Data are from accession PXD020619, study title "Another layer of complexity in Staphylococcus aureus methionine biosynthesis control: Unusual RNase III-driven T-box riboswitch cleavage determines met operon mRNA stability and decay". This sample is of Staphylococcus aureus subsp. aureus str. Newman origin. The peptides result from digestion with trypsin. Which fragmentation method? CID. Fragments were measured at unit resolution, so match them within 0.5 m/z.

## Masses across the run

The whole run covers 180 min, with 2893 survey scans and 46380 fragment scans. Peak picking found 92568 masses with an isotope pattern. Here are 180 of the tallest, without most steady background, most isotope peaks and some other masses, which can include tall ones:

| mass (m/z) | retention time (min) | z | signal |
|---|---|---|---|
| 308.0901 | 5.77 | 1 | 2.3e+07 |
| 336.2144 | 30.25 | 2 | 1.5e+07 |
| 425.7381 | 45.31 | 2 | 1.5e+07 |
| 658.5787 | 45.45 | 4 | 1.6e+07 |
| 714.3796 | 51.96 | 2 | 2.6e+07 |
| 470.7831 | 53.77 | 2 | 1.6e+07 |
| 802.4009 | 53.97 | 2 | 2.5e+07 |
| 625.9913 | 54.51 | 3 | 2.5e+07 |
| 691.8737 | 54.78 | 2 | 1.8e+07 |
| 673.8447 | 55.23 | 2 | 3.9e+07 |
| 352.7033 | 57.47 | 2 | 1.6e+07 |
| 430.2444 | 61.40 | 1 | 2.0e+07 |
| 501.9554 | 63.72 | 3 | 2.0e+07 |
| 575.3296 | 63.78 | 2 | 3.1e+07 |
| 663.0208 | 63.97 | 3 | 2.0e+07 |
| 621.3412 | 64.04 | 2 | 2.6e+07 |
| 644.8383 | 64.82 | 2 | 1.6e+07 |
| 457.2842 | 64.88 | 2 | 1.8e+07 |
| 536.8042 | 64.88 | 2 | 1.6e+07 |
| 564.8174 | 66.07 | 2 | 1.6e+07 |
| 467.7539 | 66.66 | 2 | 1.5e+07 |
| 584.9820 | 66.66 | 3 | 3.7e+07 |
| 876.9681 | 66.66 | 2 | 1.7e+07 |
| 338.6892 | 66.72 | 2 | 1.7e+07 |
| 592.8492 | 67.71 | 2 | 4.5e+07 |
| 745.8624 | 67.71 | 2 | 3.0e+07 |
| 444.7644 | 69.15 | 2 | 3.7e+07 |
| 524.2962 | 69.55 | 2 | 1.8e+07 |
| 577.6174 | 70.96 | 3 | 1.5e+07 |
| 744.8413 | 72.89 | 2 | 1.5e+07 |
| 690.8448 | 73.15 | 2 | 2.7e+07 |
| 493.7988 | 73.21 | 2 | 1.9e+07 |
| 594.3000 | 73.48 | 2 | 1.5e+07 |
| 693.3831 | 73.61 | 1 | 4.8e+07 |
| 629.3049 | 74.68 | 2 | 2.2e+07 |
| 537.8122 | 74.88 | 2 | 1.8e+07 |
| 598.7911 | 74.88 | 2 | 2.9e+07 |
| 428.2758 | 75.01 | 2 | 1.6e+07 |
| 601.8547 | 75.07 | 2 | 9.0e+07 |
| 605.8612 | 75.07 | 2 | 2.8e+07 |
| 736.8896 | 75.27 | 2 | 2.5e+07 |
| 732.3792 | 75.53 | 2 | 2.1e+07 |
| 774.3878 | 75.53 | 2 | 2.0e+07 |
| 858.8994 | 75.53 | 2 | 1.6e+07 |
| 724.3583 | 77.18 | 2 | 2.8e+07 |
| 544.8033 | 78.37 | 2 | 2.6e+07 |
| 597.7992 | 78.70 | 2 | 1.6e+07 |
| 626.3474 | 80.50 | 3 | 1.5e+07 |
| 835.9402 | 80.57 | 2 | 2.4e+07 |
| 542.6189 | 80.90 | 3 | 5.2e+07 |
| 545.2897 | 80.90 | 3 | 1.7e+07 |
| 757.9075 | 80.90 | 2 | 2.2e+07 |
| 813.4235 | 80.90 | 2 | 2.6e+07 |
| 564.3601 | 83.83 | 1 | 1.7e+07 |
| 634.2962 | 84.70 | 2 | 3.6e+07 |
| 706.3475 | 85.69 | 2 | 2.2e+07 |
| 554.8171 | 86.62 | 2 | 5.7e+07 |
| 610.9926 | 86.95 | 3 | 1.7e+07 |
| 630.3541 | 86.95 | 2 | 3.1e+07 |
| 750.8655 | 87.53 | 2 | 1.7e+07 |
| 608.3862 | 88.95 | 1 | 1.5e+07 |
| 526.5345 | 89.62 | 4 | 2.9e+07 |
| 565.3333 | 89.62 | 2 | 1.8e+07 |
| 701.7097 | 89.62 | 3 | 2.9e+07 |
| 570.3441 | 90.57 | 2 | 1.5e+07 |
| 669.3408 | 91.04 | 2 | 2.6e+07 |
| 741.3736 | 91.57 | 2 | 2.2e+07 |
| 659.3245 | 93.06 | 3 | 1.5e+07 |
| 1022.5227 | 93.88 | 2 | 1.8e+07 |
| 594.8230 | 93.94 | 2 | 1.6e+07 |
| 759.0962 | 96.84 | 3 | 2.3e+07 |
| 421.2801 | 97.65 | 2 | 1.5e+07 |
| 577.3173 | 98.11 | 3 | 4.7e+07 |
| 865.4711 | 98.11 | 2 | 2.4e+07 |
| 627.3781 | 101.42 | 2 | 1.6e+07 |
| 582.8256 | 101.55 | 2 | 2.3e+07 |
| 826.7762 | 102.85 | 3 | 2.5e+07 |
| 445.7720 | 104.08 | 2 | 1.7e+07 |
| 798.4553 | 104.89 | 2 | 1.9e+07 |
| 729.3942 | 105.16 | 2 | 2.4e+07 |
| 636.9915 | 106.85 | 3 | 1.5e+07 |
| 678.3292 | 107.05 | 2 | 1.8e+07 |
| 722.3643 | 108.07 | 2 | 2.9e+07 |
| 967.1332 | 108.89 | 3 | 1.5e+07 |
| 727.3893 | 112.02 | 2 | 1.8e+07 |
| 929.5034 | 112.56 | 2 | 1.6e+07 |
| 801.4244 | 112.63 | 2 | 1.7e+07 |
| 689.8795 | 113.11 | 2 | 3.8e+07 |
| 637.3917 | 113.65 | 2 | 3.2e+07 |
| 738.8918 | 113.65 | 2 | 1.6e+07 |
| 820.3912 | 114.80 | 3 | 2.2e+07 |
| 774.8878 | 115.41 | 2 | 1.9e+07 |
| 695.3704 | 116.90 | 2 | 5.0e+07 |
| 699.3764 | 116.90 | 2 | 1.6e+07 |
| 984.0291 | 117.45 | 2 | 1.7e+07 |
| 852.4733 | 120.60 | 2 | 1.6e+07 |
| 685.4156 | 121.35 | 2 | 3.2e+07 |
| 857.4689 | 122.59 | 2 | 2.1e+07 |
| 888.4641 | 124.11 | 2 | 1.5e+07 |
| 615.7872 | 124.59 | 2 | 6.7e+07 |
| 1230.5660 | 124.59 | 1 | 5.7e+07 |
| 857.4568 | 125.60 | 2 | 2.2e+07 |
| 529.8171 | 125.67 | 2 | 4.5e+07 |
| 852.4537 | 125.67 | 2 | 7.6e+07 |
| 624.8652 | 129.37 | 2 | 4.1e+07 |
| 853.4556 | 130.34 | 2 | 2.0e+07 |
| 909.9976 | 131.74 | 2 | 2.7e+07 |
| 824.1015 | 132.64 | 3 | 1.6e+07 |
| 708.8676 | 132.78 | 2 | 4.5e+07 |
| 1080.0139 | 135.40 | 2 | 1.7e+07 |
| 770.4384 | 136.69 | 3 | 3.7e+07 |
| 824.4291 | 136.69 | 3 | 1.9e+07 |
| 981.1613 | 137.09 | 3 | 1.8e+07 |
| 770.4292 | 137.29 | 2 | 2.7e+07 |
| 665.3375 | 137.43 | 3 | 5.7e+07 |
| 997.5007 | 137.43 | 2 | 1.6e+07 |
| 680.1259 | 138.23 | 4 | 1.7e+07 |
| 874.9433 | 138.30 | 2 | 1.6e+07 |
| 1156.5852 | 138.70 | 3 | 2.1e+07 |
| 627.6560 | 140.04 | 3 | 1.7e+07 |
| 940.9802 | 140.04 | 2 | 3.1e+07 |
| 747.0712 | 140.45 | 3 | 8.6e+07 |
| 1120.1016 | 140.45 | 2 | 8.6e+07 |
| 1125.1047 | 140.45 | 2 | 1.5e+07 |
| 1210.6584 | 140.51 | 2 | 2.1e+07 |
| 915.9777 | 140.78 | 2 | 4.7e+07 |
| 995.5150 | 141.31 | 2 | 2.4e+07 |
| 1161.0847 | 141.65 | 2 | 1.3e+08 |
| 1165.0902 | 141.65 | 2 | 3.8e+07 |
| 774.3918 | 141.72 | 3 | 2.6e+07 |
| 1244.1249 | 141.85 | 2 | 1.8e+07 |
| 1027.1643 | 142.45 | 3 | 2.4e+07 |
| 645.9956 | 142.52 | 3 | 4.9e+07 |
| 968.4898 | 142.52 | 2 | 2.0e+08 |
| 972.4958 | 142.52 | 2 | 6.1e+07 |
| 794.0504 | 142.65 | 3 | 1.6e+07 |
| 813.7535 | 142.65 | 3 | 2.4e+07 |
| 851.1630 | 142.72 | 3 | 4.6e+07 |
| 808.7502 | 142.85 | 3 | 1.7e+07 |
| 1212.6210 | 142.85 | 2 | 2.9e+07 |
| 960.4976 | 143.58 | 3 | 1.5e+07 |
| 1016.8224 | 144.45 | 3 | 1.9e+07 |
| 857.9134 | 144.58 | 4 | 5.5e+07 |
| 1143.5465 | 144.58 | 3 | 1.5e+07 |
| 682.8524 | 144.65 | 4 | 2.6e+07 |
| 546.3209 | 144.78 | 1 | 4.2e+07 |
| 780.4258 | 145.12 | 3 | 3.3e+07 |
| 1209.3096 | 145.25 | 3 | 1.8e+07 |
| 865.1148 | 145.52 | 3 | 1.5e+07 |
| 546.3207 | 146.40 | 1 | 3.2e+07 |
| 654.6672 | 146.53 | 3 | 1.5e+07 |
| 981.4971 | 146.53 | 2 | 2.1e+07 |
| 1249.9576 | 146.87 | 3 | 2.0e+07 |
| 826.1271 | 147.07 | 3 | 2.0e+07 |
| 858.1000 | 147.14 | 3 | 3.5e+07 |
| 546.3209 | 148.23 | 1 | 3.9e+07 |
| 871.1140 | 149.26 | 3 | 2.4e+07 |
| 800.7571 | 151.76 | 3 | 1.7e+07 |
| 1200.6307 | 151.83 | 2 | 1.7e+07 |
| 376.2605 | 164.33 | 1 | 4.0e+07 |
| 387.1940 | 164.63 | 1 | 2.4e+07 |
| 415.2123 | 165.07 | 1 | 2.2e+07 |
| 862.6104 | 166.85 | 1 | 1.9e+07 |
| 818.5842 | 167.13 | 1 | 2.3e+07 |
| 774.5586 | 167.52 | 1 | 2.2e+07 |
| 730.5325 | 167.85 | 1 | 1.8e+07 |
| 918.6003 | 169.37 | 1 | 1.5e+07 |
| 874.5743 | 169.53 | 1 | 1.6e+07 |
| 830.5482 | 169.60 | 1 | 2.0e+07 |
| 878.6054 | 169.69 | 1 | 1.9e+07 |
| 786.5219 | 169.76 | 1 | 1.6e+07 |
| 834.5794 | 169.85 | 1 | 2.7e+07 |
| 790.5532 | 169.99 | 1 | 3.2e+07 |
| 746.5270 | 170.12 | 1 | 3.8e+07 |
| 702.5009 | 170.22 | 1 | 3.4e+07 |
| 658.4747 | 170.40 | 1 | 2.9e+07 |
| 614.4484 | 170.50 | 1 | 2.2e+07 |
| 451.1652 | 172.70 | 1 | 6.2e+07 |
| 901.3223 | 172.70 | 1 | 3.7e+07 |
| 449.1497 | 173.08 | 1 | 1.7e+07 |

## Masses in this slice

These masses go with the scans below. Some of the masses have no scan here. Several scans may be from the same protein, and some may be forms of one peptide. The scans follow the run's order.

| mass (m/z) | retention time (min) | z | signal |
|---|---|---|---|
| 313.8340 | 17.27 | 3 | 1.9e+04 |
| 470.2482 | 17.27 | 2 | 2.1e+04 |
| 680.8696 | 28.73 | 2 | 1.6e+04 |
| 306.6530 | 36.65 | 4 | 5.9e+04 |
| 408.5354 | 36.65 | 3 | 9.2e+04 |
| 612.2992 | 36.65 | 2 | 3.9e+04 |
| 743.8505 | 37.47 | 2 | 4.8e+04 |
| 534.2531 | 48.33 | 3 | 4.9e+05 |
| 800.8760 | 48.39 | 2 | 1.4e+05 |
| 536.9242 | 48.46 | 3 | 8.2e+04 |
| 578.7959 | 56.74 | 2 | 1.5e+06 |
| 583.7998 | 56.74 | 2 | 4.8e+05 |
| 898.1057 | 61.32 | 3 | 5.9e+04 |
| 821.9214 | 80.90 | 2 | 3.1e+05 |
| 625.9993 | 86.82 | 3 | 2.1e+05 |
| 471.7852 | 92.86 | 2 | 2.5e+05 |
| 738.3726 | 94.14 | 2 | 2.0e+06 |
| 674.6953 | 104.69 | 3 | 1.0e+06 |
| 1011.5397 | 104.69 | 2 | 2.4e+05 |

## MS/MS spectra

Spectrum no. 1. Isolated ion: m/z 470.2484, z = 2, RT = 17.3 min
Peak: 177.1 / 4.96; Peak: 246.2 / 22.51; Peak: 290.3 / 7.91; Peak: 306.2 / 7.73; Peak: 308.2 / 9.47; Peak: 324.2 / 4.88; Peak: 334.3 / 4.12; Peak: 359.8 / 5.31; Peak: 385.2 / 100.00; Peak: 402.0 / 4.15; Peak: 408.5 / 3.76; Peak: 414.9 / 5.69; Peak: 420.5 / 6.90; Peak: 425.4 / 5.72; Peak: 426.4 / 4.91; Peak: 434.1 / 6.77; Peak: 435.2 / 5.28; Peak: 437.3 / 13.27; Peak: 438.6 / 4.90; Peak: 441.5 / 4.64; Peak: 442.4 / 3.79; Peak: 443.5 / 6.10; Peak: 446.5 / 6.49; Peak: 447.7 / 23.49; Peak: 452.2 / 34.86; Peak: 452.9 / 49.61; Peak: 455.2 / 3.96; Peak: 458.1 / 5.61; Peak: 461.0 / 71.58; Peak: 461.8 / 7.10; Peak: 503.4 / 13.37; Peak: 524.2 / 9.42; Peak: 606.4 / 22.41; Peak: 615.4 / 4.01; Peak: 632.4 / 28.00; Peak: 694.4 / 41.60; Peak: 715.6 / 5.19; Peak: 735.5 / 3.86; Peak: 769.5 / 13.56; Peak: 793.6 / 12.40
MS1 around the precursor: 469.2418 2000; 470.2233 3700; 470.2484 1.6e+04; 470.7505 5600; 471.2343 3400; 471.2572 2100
Fragment assignments:
385.2  y_7 2+
461.0  prec-H2O 2+
694.4  b_7
632.4  y_6
246.2  y_2
769.5  y_7
503.4  y_5
437.3  b_4
793.6  b_8
308.2  b_3
290.3  b_3-H2O
446.5  y_4
615.4  y_6-NH3
Peptide call: GIHEGAEVK, probability 0.99
Source protein: Putative formate dehydrogenase SAV2309 (SAV2309, Q931G2) (or a close relative)

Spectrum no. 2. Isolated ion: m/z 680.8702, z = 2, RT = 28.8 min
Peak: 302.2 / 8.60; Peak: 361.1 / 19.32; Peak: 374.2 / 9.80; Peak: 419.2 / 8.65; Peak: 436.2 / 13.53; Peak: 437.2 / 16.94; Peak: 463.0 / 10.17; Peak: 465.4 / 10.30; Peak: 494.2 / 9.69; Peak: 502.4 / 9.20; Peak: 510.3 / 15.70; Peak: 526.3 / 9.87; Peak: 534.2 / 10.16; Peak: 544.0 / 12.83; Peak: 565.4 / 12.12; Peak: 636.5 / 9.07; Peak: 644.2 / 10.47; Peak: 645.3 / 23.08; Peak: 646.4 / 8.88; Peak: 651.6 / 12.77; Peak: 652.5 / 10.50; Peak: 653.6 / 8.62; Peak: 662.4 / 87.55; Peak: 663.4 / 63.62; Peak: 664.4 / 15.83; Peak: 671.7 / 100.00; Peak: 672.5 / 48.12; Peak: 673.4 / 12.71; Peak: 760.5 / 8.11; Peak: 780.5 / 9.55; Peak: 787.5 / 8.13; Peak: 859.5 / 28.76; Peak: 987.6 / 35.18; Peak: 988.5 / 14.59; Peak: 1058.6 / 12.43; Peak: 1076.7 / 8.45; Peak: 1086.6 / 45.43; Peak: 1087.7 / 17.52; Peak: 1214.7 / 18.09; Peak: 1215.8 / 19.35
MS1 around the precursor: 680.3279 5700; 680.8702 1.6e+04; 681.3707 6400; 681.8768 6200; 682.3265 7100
Fragment assignments:
671.7  prec-H2O 2+
1086.6  b_9
987.6  b_8
859.5  b_7
1214.7  b_10
1087.7  b_9 isotope
510.3  b_4
988.5  b_8 isotope
544.0  b_9 2+
1058.6  y_9-H2O or a_9
374.2  y_3
502.4  y_4
1076.7  y_9
760.5  b_6
Peptide call: RQPQYSVQVQK, probability 0.99
Source protein: a variant or close relative of Putative formate dehydrogenase SAV2309 (SAV2309, Q931G2)

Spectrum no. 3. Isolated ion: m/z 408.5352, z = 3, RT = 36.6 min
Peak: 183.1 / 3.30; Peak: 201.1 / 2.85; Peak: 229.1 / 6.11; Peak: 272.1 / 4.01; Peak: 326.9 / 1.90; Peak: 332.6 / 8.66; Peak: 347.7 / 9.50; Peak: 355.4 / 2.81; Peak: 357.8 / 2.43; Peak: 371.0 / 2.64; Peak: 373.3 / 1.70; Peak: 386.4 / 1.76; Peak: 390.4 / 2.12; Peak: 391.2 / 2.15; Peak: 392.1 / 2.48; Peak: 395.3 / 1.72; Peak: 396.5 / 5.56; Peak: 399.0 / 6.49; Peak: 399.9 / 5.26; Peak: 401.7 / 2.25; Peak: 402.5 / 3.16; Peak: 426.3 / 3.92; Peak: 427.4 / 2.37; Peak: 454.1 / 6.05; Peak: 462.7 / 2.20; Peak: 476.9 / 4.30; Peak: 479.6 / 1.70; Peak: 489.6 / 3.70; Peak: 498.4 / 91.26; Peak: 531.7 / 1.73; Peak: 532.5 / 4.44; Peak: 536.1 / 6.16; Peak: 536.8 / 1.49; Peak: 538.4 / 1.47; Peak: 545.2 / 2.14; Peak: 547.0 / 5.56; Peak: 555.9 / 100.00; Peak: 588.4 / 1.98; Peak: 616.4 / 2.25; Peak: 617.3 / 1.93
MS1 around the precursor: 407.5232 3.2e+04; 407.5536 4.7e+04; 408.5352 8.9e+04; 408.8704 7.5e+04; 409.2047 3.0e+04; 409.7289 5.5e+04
Fragment assignments:
555.9  y_8 2+
498.4  y_7 2+
347.7  y_5 2+
332.6  y_7 3+
229.1  b_2
476.9  b_7 2+
272.1  y_2
201.1  a_2
Peptide call: IDWDREHPR, probability 0.98
Source protein: Putative formate dehydrogenase SAV2309 (SAV2309, Q931G2) (or a close relative)

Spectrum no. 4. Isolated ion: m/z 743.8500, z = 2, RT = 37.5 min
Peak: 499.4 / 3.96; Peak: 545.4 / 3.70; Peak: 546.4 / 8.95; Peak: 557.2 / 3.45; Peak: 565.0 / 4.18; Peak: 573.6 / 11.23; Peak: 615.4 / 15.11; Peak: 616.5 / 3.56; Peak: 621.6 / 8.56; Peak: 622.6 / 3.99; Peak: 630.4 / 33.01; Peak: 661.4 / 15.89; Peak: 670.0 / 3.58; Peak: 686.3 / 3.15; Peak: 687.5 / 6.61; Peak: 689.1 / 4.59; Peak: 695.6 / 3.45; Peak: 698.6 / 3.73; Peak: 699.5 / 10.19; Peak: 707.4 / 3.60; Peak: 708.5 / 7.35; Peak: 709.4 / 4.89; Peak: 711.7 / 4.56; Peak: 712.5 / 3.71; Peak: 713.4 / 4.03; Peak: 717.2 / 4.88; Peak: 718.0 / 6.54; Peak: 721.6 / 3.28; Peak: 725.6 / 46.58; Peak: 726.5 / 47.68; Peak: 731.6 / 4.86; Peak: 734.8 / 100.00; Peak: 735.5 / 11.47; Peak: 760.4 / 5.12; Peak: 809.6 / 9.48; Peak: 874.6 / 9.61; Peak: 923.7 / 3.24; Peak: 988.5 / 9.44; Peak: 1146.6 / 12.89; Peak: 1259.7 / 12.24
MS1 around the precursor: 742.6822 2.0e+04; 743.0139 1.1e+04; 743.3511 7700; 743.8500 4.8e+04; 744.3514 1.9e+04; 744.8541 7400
Fragment assignments:
734.8  prec-H2O 2+
630.4  y_11 2+
661.4  y_5
1146.6  y_10
1259.7  y_11
699.5  a_7
874.6  y_7
809.6  b_8-NH3
988.5  y_8
546.4  y_4
621.6  y_11-H2O 2+
760.4  y_6
499.4  b_5
545.4  y_9 2+
923.7  b_9-H2O
Peptide call: QVIGTNNVDNC(cam)SR(+10), probability 0.99
Source protein: Putative formate dehydrogenase SAV2309 (SAV2309, Q931G2) (or a close relative)

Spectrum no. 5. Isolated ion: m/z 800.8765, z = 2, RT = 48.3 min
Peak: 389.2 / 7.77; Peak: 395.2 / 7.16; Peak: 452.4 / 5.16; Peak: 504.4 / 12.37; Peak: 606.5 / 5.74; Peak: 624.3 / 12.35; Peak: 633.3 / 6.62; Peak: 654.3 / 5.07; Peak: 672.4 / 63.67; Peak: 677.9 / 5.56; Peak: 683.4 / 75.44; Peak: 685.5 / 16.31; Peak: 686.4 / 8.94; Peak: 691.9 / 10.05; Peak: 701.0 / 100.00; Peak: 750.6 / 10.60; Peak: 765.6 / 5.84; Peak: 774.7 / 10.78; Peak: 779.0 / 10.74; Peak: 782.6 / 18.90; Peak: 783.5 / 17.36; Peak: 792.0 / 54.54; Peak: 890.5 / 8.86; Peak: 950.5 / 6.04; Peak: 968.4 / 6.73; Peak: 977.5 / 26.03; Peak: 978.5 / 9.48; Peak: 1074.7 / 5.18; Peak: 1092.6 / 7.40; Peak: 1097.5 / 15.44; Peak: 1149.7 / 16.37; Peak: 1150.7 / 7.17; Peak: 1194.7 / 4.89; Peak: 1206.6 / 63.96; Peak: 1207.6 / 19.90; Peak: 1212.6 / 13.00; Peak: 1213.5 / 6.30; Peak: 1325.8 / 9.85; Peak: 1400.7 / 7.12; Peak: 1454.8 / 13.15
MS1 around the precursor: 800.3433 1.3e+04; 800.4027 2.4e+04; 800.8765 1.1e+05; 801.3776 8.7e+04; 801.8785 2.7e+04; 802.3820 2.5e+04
Fragment assignments:
701.0  y_14 2+
1206.6  y_12
672.4  y_13 2+
792.0  prec-H2O 2+
977.5  y_9
1207.6  y_12 isotope
1149.7  y_11
1097.5  b_12
1454.8  b_15
1212.6  b_13
504.4  y_4
624.3  b_7
750.6  y_15 2+
691.9  y_14-H2O 2+
1325.8  b_14
978.5  y_9 isotope
890.5  y_8
389.2  y_3
1092.6  y_10
1150.7  y_11 isotope
395.2  b_4
1400.7  y_14
968.4  b_11
633.3  y_5
1213.5  b_13 isotope
950.5  b_11-H2O
606.5  b_7-H2O
452.4  b_5
654.3  b_14-H2O 2+
1194.7  b_13-H2O
Peptide call: TVGHGGDSGSIEDLEK, probability 0.99
Source protein: Putative formate dehydrogenase SAV2309 (SAV2309, Q931G2) (or a close relative)

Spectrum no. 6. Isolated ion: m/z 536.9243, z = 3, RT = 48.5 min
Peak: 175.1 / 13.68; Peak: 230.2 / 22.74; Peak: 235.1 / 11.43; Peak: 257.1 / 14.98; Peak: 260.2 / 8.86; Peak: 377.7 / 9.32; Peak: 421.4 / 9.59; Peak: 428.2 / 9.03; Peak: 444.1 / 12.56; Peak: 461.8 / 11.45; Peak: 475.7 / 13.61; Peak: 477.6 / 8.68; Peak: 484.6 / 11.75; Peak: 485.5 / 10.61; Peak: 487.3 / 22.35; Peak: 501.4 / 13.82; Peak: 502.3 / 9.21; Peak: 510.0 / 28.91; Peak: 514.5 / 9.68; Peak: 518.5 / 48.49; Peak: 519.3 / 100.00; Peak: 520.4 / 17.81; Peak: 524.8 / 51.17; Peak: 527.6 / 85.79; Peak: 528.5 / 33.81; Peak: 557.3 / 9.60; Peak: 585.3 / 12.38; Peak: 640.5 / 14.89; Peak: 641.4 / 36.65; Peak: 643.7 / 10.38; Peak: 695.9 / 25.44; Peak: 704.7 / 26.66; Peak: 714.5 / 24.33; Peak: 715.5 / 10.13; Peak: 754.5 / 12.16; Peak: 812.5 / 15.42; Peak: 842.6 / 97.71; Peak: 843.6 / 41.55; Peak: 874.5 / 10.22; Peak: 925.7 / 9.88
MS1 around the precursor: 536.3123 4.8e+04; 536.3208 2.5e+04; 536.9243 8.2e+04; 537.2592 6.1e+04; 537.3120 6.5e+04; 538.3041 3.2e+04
Fragment assignments:
641.4  y_5
704.7  y_14 2+
230.2  a_3
475.7  b_11-H2O 2+
754.5  y_6 or y_15 2+
421.4  y_7 2+
377.7  y_6 2+
428.2  b_10 2+
Peptide call: TVGHGGDSGSIEDLEK(+8), probability 0.70
Source protein: Putative formate dehydrogenase SAV2309 (SAV2309, Q931G2) (or a close relative), if the peptide is right

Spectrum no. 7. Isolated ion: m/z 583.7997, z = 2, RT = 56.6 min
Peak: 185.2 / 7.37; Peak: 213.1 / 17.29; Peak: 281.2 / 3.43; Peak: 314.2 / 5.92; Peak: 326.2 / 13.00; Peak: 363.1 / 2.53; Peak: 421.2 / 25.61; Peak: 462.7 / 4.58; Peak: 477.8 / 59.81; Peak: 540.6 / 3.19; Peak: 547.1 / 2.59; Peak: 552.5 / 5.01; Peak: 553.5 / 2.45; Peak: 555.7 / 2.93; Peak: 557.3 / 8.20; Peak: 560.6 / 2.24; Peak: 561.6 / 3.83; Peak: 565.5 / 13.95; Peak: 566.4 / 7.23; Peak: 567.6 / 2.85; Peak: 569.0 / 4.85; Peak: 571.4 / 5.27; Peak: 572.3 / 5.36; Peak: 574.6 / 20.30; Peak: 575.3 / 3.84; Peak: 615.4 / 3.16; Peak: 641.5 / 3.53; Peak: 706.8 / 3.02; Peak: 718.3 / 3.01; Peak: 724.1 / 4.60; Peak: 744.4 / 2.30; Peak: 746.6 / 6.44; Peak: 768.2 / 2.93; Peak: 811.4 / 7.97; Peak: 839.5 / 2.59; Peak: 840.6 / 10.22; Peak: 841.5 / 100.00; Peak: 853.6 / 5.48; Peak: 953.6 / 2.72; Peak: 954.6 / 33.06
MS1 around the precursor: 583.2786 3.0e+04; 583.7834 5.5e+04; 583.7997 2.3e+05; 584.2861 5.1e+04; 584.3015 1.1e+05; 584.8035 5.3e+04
Fragment assignments:
841.5  y_7
477.8  y_8 2+
954.6  y_8
421.2  y_7 2+
574.6  prec-H2O 2+
213.1  b_2
326.2  b_3
314.2  y_2
853.6  b_8
552.5  b_5
615.4  y_5
553.5  b_5 isotope
744.4  y_6
Peptide call: IVLPEGEDER(+10), probability 0.99
Source protein: Phosphate acetyltransferase (pta, P65862)

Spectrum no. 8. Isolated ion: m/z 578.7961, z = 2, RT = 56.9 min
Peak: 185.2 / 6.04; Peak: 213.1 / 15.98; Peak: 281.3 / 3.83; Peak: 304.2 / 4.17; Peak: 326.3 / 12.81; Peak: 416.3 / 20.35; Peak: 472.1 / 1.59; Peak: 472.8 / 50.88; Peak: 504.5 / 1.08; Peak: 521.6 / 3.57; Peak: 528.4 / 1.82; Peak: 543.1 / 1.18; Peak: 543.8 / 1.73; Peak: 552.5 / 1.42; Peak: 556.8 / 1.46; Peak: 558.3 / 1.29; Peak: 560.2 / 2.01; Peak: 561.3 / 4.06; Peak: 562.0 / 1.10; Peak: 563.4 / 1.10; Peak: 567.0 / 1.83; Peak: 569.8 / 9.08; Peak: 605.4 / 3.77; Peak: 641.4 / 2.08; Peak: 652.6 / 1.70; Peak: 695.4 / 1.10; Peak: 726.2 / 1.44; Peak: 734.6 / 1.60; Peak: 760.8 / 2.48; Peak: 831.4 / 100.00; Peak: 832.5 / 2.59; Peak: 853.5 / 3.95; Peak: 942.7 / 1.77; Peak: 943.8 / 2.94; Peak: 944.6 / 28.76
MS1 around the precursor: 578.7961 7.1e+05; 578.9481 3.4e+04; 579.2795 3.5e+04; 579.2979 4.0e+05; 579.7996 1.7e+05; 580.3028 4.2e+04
Relative to scan 7, this peptide measures about 10.01 Da lighter. The peaks in common include that scan's b_2, b_3, b_5 and b_8. Shifted by that mass, divided by the ion's charge: that scan's y_2 to 304.2, y_5 to 605.4, y_7 to 831.4, y_7 2+ to 416.3, y_8 to 944.6.
Fragment assignments:
831.4  y_7
472.8  y_8 2+
944.6  y_8
416.3  y_7 2+
213.1  b_2
326.3  b_3
569.8  prec-H2O 2+
185.2  a_2
304.2  y_2
853.5  b_8
605.4  y_5
832.5  y_7 isotope
552.5  b_5
Peptide call: IVLPEGEDER, probability 0.99
Source protein: Phosphate acetyltransferase (pta, P65862)

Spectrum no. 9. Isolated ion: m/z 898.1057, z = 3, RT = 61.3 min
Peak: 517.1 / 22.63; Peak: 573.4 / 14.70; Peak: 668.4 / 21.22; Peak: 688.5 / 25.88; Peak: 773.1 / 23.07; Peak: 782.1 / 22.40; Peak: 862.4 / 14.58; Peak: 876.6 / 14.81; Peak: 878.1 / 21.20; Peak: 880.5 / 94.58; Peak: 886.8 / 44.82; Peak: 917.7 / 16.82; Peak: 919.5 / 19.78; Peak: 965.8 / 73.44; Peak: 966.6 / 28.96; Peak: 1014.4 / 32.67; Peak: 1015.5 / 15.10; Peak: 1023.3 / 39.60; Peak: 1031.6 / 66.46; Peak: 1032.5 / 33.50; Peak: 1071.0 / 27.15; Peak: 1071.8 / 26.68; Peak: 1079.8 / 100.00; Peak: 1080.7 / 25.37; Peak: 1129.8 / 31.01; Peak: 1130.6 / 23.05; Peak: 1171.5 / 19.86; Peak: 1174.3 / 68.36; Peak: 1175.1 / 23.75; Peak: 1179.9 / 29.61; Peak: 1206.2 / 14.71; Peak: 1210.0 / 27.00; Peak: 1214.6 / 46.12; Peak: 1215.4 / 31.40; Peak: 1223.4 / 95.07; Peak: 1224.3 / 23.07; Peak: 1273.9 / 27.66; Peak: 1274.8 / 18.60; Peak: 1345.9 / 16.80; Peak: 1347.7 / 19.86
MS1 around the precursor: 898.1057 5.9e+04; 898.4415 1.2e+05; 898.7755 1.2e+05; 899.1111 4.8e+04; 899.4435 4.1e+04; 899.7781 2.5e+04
Fragment assignments:
1079.8  y_19 2+
1223.4  y_22 2+
965.8  y_17 2+
1174.3  b_21 2+
1031.6  y_9
1023.3  y_18 2+
1032.5  y_9 isotope
1179.9  y_21 2+
1273.9  b_23 2+
1210.0  b_22 2+
688.5  y_6
517.1  b_5-H2O
782.1  b_14 2+
1347.7  b_12
919.5  b_8
917.7  y_8
1345.9  y_12
Peptide call: SC(cam)STVIDRPMTVNTVNNDVKDAQK, probability 0.99
Source protein: Putative formate dehydrogenase SAV2309 (SAV2309, Q931G2) (or a close relative)

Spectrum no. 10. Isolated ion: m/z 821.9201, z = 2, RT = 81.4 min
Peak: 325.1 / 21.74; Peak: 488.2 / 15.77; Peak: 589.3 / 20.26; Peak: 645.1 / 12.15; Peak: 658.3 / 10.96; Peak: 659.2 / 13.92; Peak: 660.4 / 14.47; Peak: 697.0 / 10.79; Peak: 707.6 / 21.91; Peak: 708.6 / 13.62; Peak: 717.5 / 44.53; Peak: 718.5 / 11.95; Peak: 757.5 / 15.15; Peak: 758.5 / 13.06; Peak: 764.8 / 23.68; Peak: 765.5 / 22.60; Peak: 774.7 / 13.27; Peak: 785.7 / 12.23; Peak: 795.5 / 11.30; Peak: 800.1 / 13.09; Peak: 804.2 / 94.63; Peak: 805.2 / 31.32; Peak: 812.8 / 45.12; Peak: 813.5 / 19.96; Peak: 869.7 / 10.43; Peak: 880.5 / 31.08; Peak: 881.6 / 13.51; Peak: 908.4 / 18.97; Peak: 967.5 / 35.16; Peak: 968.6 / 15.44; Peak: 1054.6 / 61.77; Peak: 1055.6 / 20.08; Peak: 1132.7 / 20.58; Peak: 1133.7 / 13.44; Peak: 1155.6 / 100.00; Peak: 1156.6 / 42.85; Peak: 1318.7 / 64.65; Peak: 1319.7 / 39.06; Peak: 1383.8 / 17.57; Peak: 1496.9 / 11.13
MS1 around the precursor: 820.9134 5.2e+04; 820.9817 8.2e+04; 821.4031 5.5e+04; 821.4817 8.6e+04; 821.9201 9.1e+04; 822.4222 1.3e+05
Fragment assignments:
1155.6  y_11
1318.7  y_12
1054.6  y_10
812.8  prec-H2O 2+
717.5  y_7
1156.6  y_11 isotope
1319.7  y_12 isotope
967.5  y_9
880.5  y_8
764.8  y_14 2+
707.6  y_13-H2O 2+
325.1  b_3
589.3  b_5
1055.6  y_10 isotope
908.4  b_8-H2O
1383.8  b_13
488.2  b_4
968.6  y_9 isotope
660.4  y_6
881.6  y_8 isotope
718.5  y_7 isotope
658.3  b_6-H2O
Peptide call: NPLYTSSYGTGELIK, probability 0.99
Source protein: Glycerate kinase (NWMN_2331, A0A0H3KIN2)

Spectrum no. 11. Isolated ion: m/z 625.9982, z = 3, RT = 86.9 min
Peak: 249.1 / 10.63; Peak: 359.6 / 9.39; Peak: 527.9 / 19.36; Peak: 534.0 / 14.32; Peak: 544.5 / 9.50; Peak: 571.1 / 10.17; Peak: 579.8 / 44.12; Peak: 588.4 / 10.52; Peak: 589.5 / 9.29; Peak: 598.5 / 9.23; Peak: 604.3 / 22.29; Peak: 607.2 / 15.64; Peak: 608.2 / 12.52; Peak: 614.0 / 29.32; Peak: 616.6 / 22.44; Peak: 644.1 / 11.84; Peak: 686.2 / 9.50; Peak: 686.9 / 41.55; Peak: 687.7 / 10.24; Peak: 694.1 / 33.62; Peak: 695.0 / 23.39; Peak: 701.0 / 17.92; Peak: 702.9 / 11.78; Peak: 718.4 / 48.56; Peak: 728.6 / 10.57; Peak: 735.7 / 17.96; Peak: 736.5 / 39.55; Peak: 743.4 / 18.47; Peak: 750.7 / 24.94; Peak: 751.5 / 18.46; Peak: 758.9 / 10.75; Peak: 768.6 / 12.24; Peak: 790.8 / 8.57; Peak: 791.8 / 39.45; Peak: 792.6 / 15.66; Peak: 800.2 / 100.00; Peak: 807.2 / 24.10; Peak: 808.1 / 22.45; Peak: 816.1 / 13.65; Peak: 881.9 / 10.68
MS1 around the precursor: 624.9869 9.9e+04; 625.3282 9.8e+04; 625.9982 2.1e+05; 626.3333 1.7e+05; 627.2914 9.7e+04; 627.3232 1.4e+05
Fragment assignments:
800.2  y_14 2+
718.4  b_6
579.8  y_10 2+
736.5  y_13 2+
701.0  y_12 2+
881.9  y_15 2+
249.1  a_2
Peptide call: LYQALEPLGDSKLDWK, probability 0.90
Source protein: a variant or close relative of Putative formate dehydrogenase SAV2309 (SAV2309, Q931G2)

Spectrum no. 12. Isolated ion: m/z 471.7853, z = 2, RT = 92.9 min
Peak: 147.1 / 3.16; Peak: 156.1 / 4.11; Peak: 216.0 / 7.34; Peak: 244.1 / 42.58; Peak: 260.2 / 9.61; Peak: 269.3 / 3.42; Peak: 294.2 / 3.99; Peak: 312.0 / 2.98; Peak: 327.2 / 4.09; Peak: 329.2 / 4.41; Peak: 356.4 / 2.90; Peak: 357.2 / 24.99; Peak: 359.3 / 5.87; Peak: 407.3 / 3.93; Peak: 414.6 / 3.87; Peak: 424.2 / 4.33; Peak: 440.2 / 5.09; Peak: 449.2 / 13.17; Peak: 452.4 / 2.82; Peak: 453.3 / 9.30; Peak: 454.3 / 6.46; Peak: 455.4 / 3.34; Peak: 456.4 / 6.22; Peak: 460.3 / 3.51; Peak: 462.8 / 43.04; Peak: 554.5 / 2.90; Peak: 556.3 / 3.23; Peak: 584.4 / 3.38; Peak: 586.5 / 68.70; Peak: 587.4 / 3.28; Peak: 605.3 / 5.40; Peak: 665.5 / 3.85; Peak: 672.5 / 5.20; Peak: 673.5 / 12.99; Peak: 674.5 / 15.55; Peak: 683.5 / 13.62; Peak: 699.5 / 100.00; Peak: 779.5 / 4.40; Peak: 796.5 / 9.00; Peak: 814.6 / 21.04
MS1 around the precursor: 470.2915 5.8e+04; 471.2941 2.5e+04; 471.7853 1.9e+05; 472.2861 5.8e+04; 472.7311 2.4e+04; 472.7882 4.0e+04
Fragment assignments:
699.5  y_6
586.5  y_5
462.8  prec-H2O 2+
244.1  b_2
357.2  b_3
814.6  y_7
683.5  b_6
260.2  y_2
796.5  b_7
456.4  y_4-NH3
359.3  y_3
329.2  a_3
779.5  b_7-NH3
665.5  b_6-H2O
584.4  b_5
587.4  y_5 isotope
556.3  a_5
147.1  y_1
452.4  b_4-H2O
Peptide call: (cam)-ADLLNVLK, probability 0.80
Source protein: Phosphate acetyltransferase (pta, P65862), if the peptide is right

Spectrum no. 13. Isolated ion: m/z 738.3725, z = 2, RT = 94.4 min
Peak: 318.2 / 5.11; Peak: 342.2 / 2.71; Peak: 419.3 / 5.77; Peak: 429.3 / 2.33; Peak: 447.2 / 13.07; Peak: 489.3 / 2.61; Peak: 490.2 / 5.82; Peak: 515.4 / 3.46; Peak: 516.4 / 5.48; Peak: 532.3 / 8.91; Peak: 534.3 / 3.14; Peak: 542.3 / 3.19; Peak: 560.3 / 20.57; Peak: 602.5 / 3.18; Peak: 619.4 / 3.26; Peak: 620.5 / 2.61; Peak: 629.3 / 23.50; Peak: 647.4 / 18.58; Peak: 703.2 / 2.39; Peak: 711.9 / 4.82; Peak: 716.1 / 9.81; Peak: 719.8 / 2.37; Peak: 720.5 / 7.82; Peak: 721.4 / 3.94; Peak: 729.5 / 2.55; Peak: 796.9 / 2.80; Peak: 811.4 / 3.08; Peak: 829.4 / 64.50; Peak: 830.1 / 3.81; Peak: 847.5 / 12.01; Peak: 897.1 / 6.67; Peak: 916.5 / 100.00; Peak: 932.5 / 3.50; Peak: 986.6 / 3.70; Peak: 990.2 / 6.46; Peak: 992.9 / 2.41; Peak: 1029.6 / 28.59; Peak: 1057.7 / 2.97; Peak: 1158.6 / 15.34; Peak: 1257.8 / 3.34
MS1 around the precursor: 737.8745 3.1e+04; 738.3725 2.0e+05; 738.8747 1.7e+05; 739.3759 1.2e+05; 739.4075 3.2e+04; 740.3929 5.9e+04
Fragment assignments:
916.5  y_8
829.4  y_7
1029.6  y_9
629.3  b_6-H2O or y_11 2+
560.3  b_5
647.4  b_6
1158.6  y_10
447.2  b_4
532.3  a_5
490.2  y_4
318.2  b_3
986.6  b_9
515.4  y_9 2+
1257.8  y_11
619.4  a_6
542.3  b_5-H2O
811.4  y_7-H2O
1057.7  b_10
729.5  prec-H2O 2+
429.3  b_4-H2O
Peptide call: AFVEISPELAEDR, probability 0.99
Source protein: Putative formate dehydrogenase SAV2309 (SAV2309, Q931G2) (or a close relative)

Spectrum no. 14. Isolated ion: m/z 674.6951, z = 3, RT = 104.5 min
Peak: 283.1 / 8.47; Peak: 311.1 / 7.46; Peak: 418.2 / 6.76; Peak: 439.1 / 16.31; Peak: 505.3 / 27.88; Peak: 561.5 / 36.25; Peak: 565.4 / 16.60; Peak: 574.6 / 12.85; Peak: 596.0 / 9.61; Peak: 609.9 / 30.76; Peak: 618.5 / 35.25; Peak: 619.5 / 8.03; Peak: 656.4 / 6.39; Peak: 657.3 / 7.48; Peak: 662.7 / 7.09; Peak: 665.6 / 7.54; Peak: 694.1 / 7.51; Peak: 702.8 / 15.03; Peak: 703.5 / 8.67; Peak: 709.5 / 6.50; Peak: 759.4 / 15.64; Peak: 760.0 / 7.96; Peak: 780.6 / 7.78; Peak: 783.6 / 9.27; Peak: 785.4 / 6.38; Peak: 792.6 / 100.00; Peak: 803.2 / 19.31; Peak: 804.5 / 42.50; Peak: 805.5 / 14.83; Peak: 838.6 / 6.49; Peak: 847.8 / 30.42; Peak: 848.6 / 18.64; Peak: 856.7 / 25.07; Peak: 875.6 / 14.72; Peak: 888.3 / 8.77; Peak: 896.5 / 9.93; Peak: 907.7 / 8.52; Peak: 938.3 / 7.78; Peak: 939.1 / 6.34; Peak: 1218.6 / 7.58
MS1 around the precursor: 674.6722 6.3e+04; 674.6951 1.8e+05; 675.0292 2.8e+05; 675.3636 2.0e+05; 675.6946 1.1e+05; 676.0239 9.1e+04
Fragment assignments:
792.6  y_15 2+
804.5  y_7
618.5  y_6
609.9  b_11 2+
505.3  y_5
856.7  y_16 2+
803.2  b_14 2+
565.4  b_10-H2O 2+ or y_16-H2O 3+
439.1  b_3
759.4  b_13 2+
702.8  b_12 2+
805.5  y_7 isotope
875.6  y_8
574.6  b_10 2+
783.6  y_15-H2O 2+
888.3  b_16 2+
283.1  a_2
619.5  y_6 isotope
1218.6  b_11
694.1  b_12-H2O 2+
311.1  b_2
418.2  y_4
838.6  b_15 2+
Peptide call: FYQPKPGTDLAWLSAVTK, probability 0.99
Source protein: Putative formate dehydrogenase SAV2309 (SAV2309, Q931G2) (or a close relative)

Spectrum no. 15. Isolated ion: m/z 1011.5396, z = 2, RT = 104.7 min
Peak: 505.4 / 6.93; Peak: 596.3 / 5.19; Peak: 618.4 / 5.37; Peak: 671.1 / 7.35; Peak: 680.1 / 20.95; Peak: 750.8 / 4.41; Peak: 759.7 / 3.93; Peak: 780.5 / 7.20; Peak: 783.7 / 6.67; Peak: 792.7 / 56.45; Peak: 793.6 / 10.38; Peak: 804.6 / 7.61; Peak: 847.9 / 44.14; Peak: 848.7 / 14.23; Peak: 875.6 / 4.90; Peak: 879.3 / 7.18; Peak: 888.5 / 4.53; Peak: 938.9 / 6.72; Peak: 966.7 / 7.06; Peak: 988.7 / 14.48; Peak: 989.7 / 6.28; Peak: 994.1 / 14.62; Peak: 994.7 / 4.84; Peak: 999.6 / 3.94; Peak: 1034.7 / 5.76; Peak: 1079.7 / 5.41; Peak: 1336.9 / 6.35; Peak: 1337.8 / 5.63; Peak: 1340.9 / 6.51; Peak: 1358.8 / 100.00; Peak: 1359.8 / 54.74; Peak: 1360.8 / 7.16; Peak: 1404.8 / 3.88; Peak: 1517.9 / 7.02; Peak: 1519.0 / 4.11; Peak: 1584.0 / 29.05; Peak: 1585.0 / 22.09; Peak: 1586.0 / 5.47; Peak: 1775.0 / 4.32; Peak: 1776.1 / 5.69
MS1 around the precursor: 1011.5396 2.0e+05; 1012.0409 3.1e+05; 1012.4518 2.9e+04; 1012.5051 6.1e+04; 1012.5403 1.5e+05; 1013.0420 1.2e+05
The same neutral mass as scan 14, at another charge and at about the same time. Shared peaks include scan 14's y_5, y_6, y_7, y_8 and y_15 2+.
Fragment assignments:
1358.8  y_13
792.7  y_15 2+
1359.8  y_13 isotope
847.9  y_16-H2O 2+
1584.0  y_15
1585.0  y_15 isotope
680.1  y_13 2+
988.7  y_9
804.6  y_7
671.1  y_13-H2O 2+
1517.9  b_13
505.4  y_5
783.7  y_15-H2O 2+
1340.9  y_13-H2O
989.7  y_9 isotope
1034.7  b_9
1776.1  b_16 isotope
618.4  y_6
875.6  y_8
1775.0  b_16
1519.0  b_13 isotope
1404.8  b_12
Peptide call: FYQPKPGTDLAWLSAVTK, probability 0.99
Source protein: Putative formate dehydrogenase SAV2309 (SAV2309, Q931G2) (or a close relative)

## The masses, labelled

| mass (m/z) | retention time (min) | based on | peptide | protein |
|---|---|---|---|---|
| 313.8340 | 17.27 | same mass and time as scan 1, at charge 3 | GIHEGAEVK | SAV2309 (or a close relative) |
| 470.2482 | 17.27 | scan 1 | GIHEGAEVK | SAV2309 (or a close relative) |
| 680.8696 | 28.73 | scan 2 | RQPQYSVQVQK | a variant or close relative of SAV2309 |
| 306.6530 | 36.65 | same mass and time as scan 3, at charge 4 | IDWDREHPR | SAV2309 (or a close relative) |
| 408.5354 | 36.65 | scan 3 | IDWDREHPR | SAV2309 (or a close relative) |
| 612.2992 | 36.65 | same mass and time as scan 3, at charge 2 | IDWDREHPR | SAV2309 (or a close relative) |
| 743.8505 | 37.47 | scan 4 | QVIGTNNVDNC(cam)SR(+10) | SAV2309 (or a close relative) |
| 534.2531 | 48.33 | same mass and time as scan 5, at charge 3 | TVGHGGDSGSIEDLEK | SAV2309 (or a close relative) |
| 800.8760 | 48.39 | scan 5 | TVGHGGDSGSIEDLEK | SAV2309 (or a close relative) |
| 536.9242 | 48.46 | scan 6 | TVGHGGDSGSIEDLEK(+8) (uncertain) | SAV2309 (or a close relative), if the peptide is right |
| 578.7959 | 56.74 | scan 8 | IVLPEGEDER | pta |
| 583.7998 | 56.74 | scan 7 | IVLPEGEDER(+10) | pta |
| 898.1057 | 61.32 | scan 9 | SC(cam)STVIDRPMTVNTVNNDVKDAQK | SAV2309 (or a close relative) |
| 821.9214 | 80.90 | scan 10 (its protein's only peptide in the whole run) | NPLYTSSYGTGELIK | Glycerate kinase (A0A0H3KIN2) (rests on one peptide) |
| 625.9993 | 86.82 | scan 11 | LYQALEPLGDSKLDWK | a variant or close relative of SAV2309 |
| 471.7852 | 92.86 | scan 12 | (cam)-ADLLNVLK (uncertain) | pta, if the peptide is right |
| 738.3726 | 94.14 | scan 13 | AFVEISPELAEDR | SAV2309 (or a close relative) |
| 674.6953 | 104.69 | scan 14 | FYQPKPGTDLAWLSAVTK | SAV2309 (or a close relative) |
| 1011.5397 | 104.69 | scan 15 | FYQPKPGTDLAWLSAVTK | SAV2309 (or a close relative) |

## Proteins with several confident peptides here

- Scans 1, 2, 3, 4, 5, 9, 11, 13, 14 and 15: 9 peptides of Putative formate dehydrogenase SAV2309 (SAV2309, Q931G2) or of its close relatives. Scan 6 may belong here too.